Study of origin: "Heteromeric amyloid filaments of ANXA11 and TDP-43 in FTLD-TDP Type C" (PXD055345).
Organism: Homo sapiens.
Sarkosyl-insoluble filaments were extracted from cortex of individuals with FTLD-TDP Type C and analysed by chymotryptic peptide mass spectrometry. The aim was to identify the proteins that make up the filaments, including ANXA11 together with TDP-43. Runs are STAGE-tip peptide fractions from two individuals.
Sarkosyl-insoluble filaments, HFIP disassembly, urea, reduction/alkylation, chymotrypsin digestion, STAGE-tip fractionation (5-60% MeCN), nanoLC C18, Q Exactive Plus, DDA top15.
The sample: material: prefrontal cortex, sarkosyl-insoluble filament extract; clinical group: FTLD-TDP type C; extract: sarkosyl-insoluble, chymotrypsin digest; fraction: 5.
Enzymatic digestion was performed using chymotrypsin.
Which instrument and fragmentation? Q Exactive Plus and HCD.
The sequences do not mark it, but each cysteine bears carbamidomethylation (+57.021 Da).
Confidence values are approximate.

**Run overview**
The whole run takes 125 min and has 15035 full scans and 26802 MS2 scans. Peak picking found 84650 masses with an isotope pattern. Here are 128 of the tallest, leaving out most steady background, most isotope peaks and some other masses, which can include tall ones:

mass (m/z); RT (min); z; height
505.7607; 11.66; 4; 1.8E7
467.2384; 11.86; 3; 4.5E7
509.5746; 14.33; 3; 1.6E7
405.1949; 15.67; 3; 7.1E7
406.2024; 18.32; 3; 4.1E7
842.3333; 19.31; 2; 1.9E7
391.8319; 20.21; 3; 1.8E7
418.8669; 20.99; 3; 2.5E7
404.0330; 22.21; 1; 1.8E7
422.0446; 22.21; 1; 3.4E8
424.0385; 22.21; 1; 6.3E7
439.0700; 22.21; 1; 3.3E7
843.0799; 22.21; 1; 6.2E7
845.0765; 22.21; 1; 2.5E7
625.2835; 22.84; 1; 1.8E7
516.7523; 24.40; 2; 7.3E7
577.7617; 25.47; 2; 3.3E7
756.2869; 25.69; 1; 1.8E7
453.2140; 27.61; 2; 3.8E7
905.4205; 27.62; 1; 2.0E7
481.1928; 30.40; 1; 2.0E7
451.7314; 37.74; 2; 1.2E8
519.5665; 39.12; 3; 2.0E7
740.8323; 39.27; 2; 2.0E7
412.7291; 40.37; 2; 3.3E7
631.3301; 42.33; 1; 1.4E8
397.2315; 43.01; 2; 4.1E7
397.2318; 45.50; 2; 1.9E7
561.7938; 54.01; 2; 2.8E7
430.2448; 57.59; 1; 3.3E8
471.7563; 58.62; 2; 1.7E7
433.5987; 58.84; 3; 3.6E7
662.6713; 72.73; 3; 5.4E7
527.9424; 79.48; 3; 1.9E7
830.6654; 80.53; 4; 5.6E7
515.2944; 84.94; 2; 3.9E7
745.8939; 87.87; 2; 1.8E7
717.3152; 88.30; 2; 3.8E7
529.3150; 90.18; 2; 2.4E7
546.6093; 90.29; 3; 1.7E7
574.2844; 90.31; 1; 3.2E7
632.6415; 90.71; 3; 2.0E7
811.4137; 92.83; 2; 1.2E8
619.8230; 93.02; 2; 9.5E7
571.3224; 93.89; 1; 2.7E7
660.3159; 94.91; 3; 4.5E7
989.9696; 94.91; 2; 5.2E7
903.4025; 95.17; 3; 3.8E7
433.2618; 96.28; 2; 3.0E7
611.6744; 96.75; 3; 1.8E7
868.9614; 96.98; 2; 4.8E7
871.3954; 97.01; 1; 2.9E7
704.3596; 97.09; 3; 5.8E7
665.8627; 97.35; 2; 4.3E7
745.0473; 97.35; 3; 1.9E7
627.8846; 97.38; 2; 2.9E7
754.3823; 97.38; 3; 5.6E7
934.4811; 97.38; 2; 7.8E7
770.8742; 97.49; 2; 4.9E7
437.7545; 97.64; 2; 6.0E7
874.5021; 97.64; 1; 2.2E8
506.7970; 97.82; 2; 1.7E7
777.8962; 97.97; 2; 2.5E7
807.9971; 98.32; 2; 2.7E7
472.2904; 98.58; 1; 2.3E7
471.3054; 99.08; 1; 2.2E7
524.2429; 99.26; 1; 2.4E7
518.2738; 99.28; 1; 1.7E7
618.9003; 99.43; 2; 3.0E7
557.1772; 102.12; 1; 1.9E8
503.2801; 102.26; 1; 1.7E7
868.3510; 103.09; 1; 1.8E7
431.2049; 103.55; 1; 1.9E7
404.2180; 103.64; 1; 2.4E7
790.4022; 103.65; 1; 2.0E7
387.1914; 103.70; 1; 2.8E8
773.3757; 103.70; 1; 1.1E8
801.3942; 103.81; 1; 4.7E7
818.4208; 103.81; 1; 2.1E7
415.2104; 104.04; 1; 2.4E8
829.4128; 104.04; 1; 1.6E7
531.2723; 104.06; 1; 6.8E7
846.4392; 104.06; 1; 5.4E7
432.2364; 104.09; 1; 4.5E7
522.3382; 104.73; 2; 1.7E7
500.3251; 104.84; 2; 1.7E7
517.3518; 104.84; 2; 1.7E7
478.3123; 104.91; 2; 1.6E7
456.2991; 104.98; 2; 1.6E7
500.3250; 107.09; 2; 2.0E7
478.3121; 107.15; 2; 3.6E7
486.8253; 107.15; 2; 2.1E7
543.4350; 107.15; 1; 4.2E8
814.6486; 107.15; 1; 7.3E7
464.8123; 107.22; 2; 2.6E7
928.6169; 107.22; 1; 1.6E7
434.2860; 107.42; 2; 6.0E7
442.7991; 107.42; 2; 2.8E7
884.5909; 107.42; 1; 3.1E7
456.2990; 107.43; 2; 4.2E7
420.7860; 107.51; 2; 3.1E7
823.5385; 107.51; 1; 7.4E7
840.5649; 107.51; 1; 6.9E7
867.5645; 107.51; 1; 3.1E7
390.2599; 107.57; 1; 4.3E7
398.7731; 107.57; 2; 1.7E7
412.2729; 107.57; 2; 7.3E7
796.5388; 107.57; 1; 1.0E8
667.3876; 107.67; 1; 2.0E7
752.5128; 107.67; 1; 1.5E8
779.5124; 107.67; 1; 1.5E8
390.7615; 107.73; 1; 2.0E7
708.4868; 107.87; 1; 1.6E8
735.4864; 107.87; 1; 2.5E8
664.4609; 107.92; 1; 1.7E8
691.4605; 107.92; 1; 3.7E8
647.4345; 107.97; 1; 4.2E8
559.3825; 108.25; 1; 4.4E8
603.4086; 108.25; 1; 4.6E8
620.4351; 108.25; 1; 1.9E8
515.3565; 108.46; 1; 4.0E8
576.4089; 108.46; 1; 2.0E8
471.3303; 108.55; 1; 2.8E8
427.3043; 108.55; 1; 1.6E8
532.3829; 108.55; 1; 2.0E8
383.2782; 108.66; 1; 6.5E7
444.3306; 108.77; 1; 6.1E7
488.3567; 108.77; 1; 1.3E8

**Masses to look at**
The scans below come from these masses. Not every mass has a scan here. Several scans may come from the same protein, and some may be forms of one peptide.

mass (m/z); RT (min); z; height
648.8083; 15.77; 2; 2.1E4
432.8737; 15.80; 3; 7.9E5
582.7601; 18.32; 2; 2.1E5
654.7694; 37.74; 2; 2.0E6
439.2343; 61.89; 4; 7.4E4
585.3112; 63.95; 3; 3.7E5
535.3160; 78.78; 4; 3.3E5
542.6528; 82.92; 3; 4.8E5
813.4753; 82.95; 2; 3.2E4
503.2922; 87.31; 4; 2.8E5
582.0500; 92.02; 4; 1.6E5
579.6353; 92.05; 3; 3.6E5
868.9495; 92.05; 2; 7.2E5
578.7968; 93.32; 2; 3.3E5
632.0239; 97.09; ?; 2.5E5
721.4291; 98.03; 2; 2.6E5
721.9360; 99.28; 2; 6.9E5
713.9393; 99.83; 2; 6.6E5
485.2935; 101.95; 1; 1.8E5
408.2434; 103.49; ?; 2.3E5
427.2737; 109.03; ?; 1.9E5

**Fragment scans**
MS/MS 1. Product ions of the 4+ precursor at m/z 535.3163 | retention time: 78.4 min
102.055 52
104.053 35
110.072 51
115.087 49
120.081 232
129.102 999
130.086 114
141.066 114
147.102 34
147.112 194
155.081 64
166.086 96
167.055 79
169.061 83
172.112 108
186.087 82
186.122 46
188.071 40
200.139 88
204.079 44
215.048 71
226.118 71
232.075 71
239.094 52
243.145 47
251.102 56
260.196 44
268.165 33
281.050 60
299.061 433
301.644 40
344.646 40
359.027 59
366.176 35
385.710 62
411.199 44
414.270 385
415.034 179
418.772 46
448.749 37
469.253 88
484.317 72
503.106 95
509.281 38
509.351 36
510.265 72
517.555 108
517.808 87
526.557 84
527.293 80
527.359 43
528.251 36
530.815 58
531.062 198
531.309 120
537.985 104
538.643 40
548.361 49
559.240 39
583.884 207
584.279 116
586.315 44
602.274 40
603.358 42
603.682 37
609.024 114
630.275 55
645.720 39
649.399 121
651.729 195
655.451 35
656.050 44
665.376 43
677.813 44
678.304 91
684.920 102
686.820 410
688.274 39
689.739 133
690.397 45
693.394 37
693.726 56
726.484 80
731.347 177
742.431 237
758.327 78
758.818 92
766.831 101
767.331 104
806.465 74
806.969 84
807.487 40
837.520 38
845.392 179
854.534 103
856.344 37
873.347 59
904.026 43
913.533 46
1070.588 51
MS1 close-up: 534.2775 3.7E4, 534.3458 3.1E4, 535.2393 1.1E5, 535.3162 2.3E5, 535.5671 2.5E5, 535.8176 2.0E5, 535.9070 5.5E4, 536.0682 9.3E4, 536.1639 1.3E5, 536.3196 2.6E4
Best hit: ANKNVKDAMAKIQAKIPGLK
Match probability: 0.99
Peak identities: M immonium at 104.053; y1-H2O at 129.102; y1-NH3 at 130.086; y1 at 147.112; b2-NH3 at 169.061; b2 at 186.087; y2 at 260.196; int(IPG) at 268.165; b7++ at 385.710; b4-NH3 at 411.199; y4 at 414.270; y9++ at 484.317; b5-H2O at 509.281; b5-NH3 at 510.265; y19++++ at 517.555; y19++++ M+1 at 517.808; b5 at 527.293; y5 at 527.359; parent-H2O++++ at 530.815; parent-NH3++++ at 531.062; parent-NH3++++ M+1 at 531.309; y15+++ at 537.985; y10++ at 548.361; y11++ at 583.884; b11++ at 586.315; y17+++ at 609.024; y12++ at 649.399; y18+++ at 651.729; y6 at 655.451; y13++ at 684.920; y19+++ at 689.739; y7 at 726.484; y14++ at 742.431; b15++ at 806.465; b15++ M+1 at 806.969; y8-NH3 at 837.520; y8 at 854.534; y17-H2O++ at 904.026

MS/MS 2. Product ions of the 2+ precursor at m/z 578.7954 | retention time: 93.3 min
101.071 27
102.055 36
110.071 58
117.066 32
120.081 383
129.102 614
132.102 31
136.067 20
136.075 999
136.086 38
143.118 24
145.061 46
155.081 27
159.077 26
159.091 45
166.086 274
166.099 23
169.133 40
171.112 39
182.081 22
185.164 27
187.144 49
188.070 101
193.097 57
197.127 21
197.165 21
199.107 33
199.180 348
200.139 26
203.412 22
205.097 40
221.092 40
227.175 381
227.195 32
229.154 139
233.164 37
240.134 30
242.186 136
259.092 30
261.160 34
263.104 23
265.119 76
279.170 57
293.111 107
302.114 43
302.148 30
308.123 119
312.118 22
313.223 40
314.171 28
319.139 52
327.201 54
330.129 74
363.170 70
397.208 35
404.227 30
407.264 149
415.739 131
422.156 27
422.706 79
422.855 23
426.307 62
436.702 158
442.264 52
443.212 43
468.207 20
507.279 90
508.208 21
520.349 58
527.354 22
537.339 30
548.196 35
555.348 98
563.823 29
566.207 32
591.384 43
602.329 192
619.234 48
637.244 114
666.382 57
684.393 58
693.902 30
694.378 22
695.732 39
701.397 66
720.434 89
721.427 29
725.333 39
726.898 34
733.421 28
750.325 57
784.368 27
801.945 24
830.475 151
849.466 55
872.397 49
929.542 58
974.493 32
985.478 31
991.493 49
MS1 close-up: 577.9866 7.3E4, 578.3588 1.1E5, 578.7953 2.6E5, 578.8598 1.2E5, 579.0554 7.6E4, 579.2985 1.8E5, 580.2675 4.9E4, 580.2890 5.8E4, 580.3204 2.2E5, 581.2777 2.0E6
Best hit: SGYEEALKIF
Match probability: 0.99
Peak identities: E immonium at 102.055; a2 at 117.066; F immonium at 120.081; Y immonium at 136.075; b2 at 145.061; y1 at 166.086; y2-H2O at 261.160; y2 at 279.170; b3 at 308.123; int(EEA-H2O) at 312.118; int(ALK) at 313.223; int(EAL) at 314.171; int(EEA) at 330.129; y3 at 407.264; int(YEE) at 422.156; int(ALKI) at 426.307; int(EALK) at 442.264; int(EEAL) at 443.212; y4 at 520.349; b5-H2O at 548.196; b5 at 566.207; y5 at 591.384; b6-H2O at 619.234; b6 at 637.244; y6 at 720.434; b7 at 750.325; y7 at 849.466

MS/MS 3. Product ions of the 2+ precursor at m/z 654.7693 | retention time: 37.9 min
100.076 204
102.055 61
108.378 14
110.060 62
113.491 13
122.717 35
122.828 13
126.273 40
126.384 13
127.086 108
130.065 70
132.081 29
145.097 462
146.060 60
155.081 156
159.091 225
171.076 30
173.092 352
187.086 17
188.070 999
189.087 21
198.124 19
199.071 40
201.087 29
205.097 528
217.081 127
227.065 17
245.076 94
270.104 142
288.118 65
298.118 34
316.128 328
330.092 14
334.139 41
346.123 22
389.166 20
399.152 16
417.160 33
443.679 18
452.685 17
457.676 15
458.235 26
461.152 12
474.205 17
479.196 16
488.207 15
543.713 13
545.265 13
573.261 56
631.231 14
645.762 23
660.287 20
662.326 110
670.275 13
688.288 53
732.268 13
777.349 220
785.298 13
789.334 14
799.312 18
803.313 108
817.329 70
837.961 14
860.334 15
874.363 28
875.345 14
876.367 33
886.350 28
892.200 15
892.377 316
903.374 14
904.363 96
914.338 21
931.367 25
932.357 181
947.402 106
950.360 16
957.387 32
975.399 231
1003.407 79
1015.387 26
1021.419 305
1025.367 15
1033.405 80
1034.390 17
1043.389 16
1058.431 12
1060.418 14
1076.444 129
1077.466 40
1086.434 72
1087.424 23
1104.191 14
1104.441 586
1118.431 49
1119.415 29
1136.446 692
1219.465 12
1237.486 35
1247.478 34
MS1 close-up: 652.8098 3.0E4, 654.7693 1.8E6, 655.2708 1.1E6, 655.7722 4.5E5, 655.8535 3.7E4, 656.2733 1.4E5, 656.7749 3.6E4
Best hit: ATDEDDRTAEW
Match probability: 0.99
Peak identities: E immonium at 102.055; a2 at 145.097; b2-H2O at 155.081; W immonium at 159.091; b2 at 173.092; y1-H2O at 187.086; int(TD-CO) at 189.087; int(TD-H2O) at 199.071; int(AE) at 201.087; y1 at 205.097; int(TD) at 217.081; int(DE-H2O) at 227.065; int(DE) at 245.076; b3 at 288.118; y2-H2O at 316.128; y2 at 334.139; int(TDE) at 346.123; a4 at 389.166; b4-H2O at 399.152; b4 at 417.160; b8-H2O++ at 443.679; b8++ at 452.685; int(RTAE) at 458.235; int(TDED) at 461.152; b9-H2O++ at 479.196; b9++ at 488.207; parent-H2O++ at 645.762; y5 at 662.326; y6 at 777.349; b7-H2O at 785.298; b7 at 803.313; y7-H2O at 874.363; y7-NH3 at 875.345; a8 at 876.367; b8-H2O at 886.350; y7 at 892.377; b8 at 904.363; a9 at 947.402; b9-H2O at 957.387; b9 at 975.399; y8-H2O at 1003.407; y8 at 1021.419; a10 at 1076.444; b10-H2O at 1086.434; b10-NH3 at 1087.424; b10 at 1104.441; y9-H2O at 1118.431; y9-NH3 at 1119.415; y9 at 1136.446; y10 at 1237.486

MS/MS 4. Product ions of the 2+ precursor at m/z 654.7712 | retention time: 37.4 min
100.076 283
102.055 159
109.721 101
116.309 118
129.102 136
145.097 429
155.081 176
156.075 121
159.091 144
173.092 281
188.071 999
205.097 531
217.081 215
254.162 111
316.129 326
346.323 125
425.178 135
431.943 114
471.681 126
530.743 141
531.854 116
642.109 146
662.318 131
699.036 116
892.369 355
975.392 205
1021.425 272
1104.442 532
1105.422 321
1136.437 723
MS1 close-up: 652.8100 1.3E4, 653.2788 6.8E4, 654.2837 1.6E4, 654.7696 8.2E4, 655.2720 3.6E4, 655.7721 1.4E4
Same precursor as scan 3. The peaks in common include scan 3's b2, b9, b10, y1, y5, y7, y8 and y9.
Best hit: ATDEDDRTAEW
Match probability: 0.99
Peak identities: E immonium at 102.055; a2 at 145.097; b2-H2O at 155.081; W immonium at 159.091; b2 at 173.092; y1 at 205.097; int(TD) at 217.081; y2-H2O at 316.129; y5 at 662.318; y7 at 892.369; b9 at 975.392; y8 at 1021.425; b10 at 1104.442; y9 at 1136.437

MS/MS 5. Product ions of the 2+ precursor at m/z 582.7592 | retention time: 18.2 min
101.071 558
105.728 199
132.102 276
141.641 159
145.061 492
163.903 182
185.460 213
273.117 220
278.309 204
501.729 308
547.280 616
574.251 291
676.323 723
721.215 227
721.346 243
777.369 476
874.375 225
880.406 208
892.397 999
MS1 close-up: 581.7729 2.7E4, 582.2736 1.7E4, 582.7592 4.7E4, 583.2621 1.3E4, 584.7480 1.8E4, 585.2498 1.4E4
Best hit: SGQDTEDRSGL
Match probability: 0.99
Peak identities: Q immonium at 101.071; y1 at 132.102; b2 at 145.061; b3 at 273.117; y9-H2O++ at 501.729; y5 at 547.280; parent-NH3++ at 574.251; y6 at 676.323; y7 at 777.369; y8-H2O at 874.375; y8 at 892.397

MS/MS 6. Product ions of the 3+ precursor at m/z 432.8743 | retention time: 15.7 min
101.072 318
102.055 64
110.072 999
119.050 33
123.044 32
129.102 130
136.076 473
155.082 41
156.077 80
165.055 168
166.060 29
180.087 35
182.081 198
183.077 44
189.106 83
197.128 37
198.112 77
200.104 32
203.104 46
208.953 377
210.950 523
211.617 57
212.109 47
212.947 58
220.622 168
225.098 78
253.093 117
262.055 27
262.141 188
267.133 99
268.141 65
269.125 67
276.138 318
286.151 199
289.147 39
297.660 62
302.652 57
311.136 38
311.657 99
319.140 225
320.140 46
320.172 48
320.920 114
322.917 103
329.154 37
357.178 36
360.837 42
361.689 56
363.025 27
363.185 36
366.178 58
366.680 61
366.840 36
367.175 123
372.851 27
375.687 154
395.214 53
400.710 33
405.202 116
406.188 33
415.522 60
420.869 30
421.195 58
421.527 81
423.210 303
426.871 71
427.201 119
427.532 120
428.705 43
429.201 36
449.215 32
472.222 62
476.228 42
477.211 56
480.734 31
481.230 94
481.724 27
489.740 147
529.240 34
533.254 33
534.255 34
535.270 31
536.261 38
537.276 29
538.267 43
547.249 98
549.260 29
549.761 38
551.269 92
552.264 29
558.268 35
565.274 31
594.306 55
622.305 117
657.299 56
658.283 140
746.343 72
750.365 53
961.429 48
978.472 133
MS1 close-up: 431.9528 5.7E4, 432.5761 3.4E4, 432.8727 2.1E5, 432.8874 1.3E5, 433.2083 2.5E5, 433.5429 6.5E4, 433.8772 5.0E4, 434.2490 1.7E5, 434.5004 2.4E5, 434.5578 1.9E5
Best hit: ERHQAQIDHY
Match probability: 0.99
Peak identities: Q immonium at 101.072; a1 at 102.055; H immonium at 110.072; Y immonium at 136.076; y1 at 182.081; int(QA) at 200.104; b3-H2O++ at 203.104; b3++ at 212.109; int(DH-CO) at 225.098; int(DH) at 253.093; b4-H2O++ at 267.133; b2-H2O at 268.141; b2-NH3 at 269.125; b4++ at 276.138; b2 at 286.151; b5-H2O++ at 302.652; b5++ at 311.657; y2 at 319.140; y5-H2O++ at 329.154; int(QID) at 357.178; int(IDH) at 366.178; b6-H2O++ at 366.680; b6-NH3++ at 367.175; b6++ at 375.687; a3 at 395.214; b3-H2O at 405.202; b3-NH3 at 406.188; b3 at 423.210; parent-H2O+++ at 426.871; parent-NH3+++ at 427.201; parent-NH3+++ M+1 at 427.532; y7-H2O++ at 428.705; b8-H2O++ at 480.734; b8-NH3++ at 481.230; b8++ at 489.740; y4-H2O at 529.240; b4-H2O at 533.254; y4 at 547.249; b9-H2O++ at 549.260; b9-NH3++ at 549.761; b4 at 551.269; b9++ at 558.268; a5 at 594.306; b5 at 622.305; y5-H2O at 657.299; y5-NH3 at 658.283; y6 at 746.343; b6 at 750.365; b8 at 978.472

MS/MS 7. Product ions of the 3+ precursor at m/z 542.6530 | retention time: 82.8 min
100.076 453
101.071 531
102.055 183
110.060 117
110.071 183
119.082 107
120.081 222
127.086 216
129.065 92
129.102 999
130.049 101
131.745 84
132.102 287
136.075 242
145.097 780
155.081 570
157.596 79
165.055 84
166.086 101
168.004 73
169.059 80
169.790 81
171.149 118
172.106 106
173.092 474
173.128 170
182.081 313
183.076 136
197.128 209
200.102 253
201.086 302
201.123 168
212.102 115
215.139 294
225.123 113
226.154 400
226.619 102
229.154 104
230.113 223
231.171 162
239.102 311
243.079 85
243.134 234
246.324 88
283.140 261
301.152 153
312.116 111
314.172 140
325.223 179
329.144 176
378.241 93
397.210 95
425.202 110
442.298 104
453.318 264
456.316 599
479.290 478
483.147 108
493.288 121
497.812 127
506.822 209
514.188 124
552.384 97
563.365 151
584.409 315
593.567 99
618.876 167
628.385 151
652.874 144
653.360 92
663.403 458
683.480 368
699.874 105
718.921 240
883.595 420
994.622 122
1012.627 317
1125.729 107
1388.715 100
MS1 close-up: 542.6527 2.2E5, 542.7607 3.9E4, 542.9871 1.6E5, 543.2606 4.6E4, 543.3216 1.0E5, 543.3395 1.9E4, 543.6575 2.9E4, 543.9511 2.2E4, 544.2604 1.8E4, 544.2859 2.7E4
Best hit: ATQAEIESIVKPKVL
Match probability: 0.99
Peak identities: Q immonium at 101.071; E immonium at 102.055; y1 at 132.102; a2 at 145.097; b2-H2O at 155.081; b2 at 173.092; y2 at 231.171; b3-H2O at 283.140; b3 at 301.152; int(AEI) at 314.172; int(VKP) at 325.223; int(QAE) at 329.144; y8++ at 442.298; int(VKPK) at 453.318; y4 at 456.316; y9-H2O++ at 497.812; y9++ at 506.822; y10++ at 563.365; y5 at 584.409; y11-H2O++ at 618.876; y12++ at 663.403; y6 at 683.480; y13-NH3++ at 718.921; y8 at 883.595; y9-H2O at 994.622; y9 at 1012.627; y10 at 1125.729

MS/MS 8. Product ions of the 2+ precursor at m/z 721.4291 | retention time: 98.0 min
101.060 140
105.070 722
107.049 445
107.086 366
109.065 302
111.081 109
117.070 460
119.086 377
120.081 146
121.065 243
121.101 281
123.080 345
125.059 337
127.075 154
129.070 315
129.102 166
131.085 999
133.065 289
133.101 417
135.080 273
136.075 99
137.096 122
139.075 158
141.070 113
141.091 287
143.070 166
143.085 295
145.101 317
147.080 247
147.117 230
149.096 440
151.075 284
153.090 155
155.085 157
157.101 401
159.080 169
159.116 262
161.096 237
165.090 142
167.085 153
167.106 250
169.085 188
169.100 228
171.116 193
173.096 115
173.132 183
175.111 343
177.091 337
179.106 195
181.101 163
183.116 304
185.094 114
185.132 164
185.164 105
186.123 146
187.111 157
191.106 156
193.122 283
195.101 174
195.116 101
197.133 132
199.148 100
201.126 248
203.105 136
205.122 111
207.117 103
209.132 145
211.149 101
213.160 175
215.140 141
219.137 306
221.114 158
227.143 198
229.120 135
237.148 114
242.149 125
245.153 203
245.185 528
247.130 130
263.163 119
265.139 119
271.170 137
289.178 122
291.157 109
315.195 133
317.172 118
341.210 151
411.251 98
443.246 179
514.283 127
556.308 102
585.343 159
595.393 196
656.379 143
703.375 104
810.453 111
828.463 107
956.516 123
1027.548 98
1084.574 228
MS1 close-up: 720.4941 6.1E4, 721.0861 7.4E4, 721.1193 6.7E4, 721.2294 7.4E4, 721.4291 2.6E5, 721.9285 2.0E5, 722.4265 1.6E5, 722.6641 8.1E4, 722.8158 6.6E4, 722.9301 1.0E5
Best hit: VLMQLATAQAGIIL
Match probability: 0.90
Peak identities: a2 at 185.164; b2 at 213.160; y2 at 245.185; b5 at 585.343; b6 at 656.379; b8-H2O at 810.453; b8 at 828.463; b9 at 956.516; b10 at 1027.548; b11 at 1084.574

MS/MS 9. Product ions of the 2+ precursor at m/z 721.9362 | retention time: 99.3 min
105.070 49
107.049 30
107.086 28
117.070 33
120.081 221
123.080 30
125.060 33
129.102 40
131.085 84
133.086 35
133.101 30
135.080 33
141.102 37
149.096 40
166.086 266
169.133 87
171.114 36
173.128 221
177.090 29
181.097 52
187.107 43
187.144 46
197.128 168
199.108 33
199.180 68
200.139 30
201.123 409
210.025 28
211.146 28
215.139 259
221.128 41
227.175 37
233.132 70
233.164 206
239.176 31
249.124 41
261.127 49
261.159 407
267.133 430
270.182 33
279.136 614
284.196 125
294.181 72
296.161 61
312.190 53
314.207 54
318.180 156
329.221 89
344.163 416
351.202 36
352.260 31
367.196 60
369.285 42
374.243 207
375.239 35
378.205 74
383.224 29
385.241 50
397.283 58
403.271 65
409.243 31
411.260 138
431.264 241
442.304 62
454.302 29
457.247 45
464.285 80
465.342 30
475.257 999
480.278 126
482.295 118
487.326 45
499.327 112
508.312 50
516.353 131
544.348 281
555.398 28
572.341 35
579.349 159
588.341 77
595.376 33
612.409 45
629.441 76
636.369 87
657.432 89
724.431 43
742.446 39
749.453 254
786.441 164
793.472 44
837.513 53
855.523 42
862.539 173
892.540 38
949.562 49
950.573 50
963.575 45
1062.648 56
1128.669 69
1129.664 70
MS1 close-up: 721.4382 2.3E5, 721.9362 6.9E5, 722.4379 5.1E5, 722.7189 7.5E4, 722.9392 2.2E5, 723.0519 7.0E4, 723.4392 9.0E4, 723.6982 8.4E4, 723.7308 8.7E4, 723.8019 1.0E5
Best hit: FLLIGLPTIPVM[Oxidation]L
Match probability: 0.99
Peak identities: F immonium at 120.081; y2-CH4SO at 215.139; a2 at 233.164; y2-H2O at 261.127; b2 at 261.159; y2 at 279.136; int(LIG) at 284.196; int(LPT-H2O) at 294.181; int(LPT) at 312.190; y3-CH4SO at 314.207; int(PVM[Oxidation]) at 344.163; b3 at 374.243; y3 at 378.205; int(PTIP) at 409.243; y4-CH4SO at 411.260; y4-H2O at 457.247; y4 at 475.257; b4 at 487.326; int(PTIPV) at 508.312; a5 at 516.353; b5 at 544.348; y5 at 588.341; a6 at 629.441; b6 at 657.432; y7 at 786.441; b8-H2O at 837.513

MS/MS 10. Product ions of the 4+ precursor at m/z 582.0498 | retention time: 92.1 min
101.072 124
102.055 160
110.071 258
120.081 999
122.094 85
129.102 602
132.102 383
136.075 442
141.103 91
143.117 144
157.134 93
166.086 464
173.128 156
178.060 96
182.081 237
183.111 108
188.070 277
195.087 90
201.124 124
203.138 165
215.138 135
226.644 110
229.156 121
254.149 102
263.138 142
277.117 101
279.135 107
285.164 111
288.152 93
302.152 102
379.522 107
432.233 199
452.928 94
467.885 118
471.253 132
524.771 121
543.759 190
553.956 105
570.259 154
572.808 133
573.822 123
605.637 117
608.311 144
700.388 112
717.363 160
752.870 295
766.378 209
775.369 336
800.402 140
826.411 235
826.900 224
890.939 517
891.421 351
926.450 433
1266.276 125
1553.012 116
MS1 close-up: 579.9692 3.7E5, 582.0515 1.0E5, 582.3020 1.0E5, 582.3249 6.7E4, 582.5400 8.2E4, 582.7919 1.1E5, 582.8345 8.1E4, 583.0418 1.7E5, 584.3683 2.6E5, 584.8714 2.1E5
Best hit: KHINDSAPEVRDAAFEALGTAL
Match probability: 0.90
Peak identities: E immonium at 102.055; H immonium at 110.071; F immonium at 120.081; y1 at 132.102; y2 at 203.138; b5 at 608.311; b13++ at 717.363; b14++ at 752.870; b7 at 766.378; b15++ at 826.411; b16++ at 890.939; b17++ at 926.450

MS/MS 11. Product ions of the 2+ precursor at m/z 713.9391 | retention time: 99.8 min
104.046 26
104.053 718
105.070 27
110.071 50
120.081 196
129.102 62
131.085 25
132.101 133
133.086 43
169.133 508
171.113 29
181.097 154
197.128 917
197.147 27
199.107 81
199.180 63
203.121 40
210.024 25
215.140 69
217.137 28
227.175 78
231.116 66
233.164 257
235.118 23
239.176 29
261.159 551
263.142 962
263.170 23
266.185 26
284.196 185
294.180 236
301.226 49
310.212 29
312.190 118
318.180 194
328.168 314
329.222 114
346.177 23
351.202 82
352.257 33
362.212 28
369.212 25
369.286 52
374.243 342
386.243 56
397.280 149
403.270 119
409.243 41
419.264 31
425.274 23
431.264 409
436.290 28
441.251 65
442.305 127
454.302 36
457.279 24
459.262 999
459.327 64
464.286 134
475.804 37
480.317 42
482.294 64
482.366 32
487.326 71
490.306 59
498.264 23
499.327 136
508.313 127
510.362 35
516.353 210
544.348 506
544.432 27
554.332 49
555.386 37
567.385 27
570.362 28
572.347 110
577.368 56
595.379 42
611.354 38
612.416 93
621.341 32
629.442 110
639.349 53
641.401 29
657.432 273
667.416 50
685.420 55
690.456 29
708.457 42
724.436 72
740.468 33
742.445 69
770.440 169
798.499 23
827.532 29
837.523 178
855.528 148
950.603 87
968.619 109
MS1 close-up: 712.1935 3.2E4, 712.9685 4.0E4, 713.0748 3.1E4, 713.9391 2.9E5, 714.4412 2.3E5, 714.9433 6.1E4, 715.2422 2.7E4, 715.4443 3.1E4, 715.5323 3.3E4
Compared with scan 9, this peptide measures about 15.99 Da lighter. The peaks in common include that scan's b2, b3, b4, b5 and b6. Shifted by that mass: scan 9's y2 to 263.142, y3 to 362.212, y4 to 459.262, y5 to 572.347, y7 to 770.440.
Best hit: FLLIGLPTIPVML
Match probability: 0.99
Peak identities: M immonium at 104.053; F immonium at 120.081; y1 at 132.101; int(PV-CO) at 169.133; int(IG) at 171.113; int(PT-H2O) at 181.097; int(PV) at 197.128; int(PT) at 199.107; int(LL-CO) at 199.180; int(VM-CO) at 203.121; int(TI) at 215.140; int(LL) at 227.175; int(VM) at 231.116; a2 at 233.164; b2 at 261.159; y2 at 263.142; int(LIG) at 284.196; int(LPT-H2O) at 294.180; int(IPV) at 310.212; int(LPT) at 312.190; int(PVM) at 328.168; y3 at 362.212; int(GLPT) at 369.212; b3 at 374.243; int(LLIG) at 397.280; int(PTIP) at 409.243; int(LPTI) at 425.274; y4-H2O at 441.251; y4 at 459.262; b4 at 487.326; int(PTIPV) at 508.313; a5 at 516.353; b5 at 544.348; y5 at 572.347; int(PTIPVM) at 639.349; b6 at 657.432; y7 at 770.440; a8 at 827.532; b8-H2O at 837.523; b8 at 855.528; b9-H2O at 950.603; b9 at 968.619

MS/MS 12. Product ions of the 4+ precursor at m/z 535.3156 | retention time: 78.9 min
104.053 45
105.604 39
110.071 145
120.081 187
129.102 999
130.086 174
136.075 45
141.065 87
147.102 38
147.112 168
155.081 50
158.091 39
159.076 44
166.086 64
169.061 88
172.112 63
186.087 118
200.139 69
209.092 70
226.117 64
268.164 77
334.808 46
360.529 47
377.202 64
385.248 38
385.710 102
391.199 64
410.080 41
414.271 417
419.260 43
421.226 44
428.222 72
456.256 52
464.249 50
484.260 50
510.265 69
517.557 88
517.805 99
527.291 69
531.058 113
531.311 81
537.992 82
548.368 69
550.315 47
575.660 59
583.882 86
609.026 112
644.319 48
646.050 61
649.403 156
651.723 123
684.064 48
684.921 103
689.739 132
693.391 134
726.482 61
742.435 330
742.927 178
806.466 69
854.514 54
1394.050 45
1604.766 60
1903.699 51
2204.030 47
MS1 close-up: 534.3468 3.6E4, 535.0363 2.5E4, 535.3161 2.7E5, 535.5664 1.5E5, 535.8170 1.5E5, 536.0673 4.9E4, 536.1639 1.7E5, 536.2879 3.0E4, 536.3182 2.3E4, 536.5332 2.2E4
The same precursor as scan 1. The peaks in common include that scan's y12++, y13++, y14++, y15+++, y17+++, y18+++, y19+++ and y19++++.
Best hit: ANKNVKDAMAKIQAKIPGLK
Match probability: 0.99
Peak identities: M immonium at 104.053; y1-H2O at 129.102; y1-NH3 at 130.086; y1 at 147.112; int(PG) at 155.081; a2 at 158.091; b2-NH3 at 169.061; b2 at 186.087; int(AK) at 200.139; int(IPG) at 268.164; b7-NH3++ at 377.202; b7++ at 385.710; y4 at 414.271; y8-NH3++ at 419.260; b8++ at 421.226; b4 at 428.222; int(NKNV) at 456.256; b5-NH3 at 510.265; y19++++ at 517.557; y19++++ M+1 at 517.805; b5 at 527.291; parent-NH3++++ at 531.058; parent-NH3++++ M+1 at 531.311; y15+++ at 537.992; y10++ at 548.368; b16+++ at 575.660; y11++ at 583.882; y17+++ at 609.026; y12++ at 649.403; y18+++ at 651.723; y13++ at 684.921; y19+++ at 689.739; y7 at 726.482; y14++ at 742.435

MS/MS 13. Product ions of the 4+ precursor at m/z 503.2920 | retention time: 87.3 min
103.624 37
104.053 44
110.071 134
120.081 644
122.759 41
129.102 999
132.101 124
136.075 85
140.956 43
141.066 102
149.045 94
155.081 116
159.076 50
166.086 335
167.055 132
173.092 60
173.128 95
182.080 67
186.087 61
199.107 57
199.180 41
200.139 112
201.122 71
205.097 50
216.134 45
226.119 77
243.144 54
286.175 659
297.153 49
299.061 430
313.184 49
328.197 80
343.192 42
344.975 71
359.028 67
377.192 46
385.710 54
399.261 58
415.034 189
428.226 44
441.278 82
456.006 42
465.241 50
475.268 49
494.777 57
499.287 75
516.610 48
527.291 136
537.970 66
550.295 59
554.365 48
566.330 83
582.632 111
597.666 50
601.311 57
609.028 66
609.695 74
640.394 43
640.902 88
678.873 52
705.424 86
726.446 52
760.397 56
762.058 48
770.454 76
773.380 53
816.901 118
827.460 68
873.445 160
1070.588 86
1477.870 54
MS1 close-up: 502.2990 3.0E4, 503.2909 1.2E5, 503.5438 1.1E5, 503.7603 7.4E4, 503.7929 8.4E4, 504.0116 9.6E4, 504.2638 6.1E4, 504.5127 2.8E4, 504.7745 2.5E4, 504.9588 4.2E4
Compared with scan 12, the neutral mass is about 128.09 Da lighter. Recurring here: scan 12's b2, b4, b5 and b7++. Moved by the same mass, divided by the ion's charge: that scan's y4 to 286.175 (y3 here), y17+++ to 566.330 (y16+++ here), y18+++ to 609.028 (y17+++ here).
Best hit: ANKNVKDAMAKIQAKIPGL
Match probability: 0.99
Peak identities: M immonium at 104.053; y1 at 132.101; b2 at 186.087; y3 at 286.175; b3-NH3 at 297.153; int(IQA) at 313.184; b6++ at 328.197; b7-NH3++ at 377.192; b7++ at 385.710; y4 at 399.261; b4 at 428.226; int(AKIQ) at 441.278; b5 at 527.291; b15+++ at 537.970; y16+++ at 566.330; y17+++ at 609.028; y7 at 726.446

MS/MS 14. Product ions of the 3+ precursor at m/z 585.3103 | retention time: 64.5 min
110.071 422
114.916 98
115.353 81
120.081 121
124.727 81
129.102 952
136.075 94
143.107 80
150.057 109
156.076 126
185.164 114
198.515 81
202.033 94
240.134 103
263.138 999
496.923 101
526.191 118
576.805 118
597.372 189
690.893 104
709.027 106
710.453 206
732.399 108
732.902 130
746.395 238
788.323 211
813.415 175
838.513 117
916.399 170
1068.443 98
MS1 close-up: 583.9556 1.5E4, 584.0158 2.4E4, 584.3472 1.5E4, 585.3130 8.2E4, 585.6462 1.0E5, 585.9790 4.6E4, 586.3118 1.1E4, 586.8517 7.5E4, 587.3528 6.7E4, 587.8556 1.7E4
Best hit: KGVIQAIQKSDEGHPF
Match probability: 0.90
Peak identities: H immonium at 110.071; F immonium at 120.081; y2 at 263.138; b6 at 597.372; b7 at 710.453; b14++ at 746.395; y7 at 788.323; y15++ at 813.415; b8 at 838.513

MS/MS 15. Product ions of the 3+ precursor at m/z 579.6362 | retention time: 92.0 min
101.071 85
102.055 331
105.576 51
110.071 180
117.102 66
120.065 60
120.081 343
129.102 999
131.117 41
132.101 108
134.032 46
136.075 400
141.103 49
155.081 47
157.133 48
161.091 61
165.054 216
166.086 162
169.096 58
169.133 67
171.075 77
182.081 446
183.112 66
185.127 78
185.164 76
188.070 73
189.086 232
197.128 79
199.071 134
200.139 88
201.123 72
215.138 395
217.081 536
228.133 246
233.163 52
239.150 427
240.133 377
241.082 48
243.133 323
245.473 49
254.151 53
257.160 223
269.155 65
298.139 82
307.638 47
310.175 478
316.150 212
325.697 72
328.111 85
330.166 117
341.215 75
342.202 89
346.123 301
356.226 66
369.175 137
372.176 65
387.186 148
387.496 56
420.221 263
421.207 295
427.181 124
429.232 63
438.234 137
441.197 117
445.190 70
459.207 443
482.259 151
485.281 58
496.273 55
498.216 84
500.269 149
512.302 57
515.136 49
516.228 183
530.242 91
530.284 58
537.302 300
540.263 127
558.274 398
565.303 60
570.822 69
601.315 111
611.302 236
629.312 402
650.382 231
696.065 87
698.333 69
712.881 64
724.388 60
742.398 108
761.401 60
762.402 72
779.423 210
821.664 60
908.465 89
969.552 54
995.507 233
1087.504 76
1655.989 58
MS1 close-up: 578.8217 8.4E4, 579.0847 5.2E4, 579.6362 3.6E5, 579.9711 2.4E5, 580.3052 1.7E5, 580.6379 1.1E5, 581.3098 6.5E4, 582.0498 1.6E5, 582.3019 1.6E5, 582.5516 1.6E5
Best hit: LESEVAISEELVQKY
Match probability: 0.99
Peak identities: Q immonium at 101.071; E immonium at 102.055; Y immonium at 136.075; y1 at 182.081; a2 at 215.138; b2 at 243.133; y4++ at 269.155; int(SEV-H2O) at 298.139; y2 at 310.175; int(SEV) at 316.150; y5++ at 325.697; int(ESE-H2O) at 328.111; b3 at 330.166; int(LVQ) at 341.215; int(ELV) at 342.202; int(ESE) at 346.123; int(VQK) at 356.226; int(EEL) at 372.176; int(SEVA) at 387.186; y3-H2O at 420.221; y3-NH3 at 421.207; y3 at 438.234; b4-H2O at 441.197; int(ESEV) at 445.190; b4 at 459.207; a5 at 530.284; y4 at 537.302; b5-H2O at 540.263; b5 at 558.274; a6 at 601.315; b6-H2O at 611.302; b6 at 629.312; y5 at 650.382; b7-H2O at 724.388; b7 at 742.398; y6-NH3 at 762.402; y6 at 779.423; y7 at 908.465; y8 at 995.507; b10 at 1087.504

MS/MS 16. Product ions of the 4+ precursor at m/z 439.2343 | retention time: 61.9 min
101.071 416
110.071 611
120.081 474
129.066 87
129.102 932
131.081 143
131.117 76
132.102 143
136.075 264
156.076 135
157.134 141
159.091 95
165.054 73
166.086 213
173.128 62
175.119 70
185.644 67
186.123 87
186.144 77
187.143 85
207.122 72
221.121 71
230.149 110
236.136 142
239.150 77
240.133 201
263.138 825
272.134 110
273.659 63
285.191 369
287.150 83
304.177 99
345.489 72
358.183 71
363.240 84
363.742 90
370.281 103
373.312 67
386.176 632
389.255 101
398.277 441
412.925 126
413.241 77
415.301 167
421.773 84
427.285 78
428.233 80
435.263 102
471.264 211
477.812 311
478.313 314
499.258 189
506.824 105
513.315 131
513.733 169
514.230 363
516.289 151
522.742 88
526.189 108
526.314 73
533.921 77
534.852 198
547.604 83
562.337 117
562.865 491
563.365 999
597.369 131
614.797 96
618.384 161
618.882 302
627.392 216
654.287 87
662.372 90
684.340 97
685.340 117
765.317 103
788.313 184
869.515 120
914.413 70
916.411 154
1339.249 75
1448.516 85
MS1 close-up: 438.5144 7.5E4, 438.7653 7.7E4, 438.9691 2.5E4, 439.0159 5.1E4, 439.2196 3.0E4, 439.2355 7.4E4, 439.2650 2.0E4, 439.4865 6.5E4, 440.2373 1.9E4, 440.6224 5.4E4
The same neutral mass as scan 14, at another charge, but 3 min earlier. The peaks in common include that scan's b6, y2 and y7.
Best hit: KGVIQAIQKSDEGHPF
Match probability: 0.99
Peak identities: Q immonium at 101.071; H immonium at 110.071; F immonium at 120.081; y1 at 166.086; b2 at 186.123; y2 at 263.138; b3 at 285.191; a4 at 370.281; b4 at 398.277; y9-H2O++ at 513.733; y9-NH3++ at 514.230; y9++ at 522.742; b6 at 597.369; y11++ at 614.797; y7 at 788.313; y8 at 916.411

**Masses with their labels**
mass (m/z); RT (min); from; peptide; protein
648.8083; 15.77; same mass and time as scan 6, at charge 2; ERHQAQIDHY; RTN4
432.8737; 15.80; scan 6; ERHQAQIDHY; RTN4
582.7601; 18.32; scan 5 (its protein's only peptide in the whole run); SGQDTEDRSGL; SFT2D2 (rests on one peptide)
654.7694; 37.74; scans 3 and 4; ATDEDDRTAEW; MARCHF5
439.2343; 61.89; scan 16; KGVIQAIQKSDEGHPF; RTN4
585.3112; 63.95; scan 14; KGVIQAIQKSDEGHPF; RTN4
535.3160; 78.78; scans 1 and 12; ANKNVKDAMAKIQAKIPGLK; RTN4
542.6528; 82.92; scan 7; ATQAEIESIVKPKVL; RTN4
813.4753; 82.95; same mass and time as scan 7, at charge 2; ATQAEIESIVKPKVL; RTN4
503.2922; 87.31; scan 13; ANKNVKDAMAKIQAKIPGL; RTN4
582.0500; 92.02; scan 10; KHINDSAPEVRDAAFEALGTAL; CKAP5
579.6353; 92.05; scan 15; LESEVAISEELVQKY; RTN4
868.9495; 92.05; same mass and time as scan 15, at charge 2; LESEVAISEELVQKY; RTN4
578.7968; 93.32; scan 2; SGYEEALKIF; CKAP5
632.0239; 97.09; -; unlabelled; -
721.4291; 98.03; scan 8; VLMQLATAQAGIIL; ACSF2
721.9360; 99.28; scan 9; FLLIGLPTIPVM[Oxidation]L; MARCHF5
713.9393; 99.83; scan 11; FLLIGLPTIPVML; MARCHF5
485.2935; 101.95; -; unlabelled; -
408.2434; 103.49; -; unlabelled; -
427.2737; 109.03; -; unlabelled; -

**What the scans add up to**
- Scans 1, 6, 7, 12, 13, 14, 15 and 16: 6 peptides of Reticulon-4 (RTN4, Q9NQC3). These scans cover residues 959-973, 1058-1073, 1077-1091, 1156-1165 and 1169-1188 of its 1192 residues.
- Scans 2 and 10: 2 peptides of Cytoskeleton-associated protein 5 (CKAP5, Q14008). These scans cover residues 26-35 and 446-467 of its 2032 residues.
- Scans 3, 4, 9 and 11: 2 peptides of E3 ubiquitin-protein ligase MARCHF5 (MARCHF5, Q9NX47). These scans cover residues 19-29 and 141-153 of its 278 residues.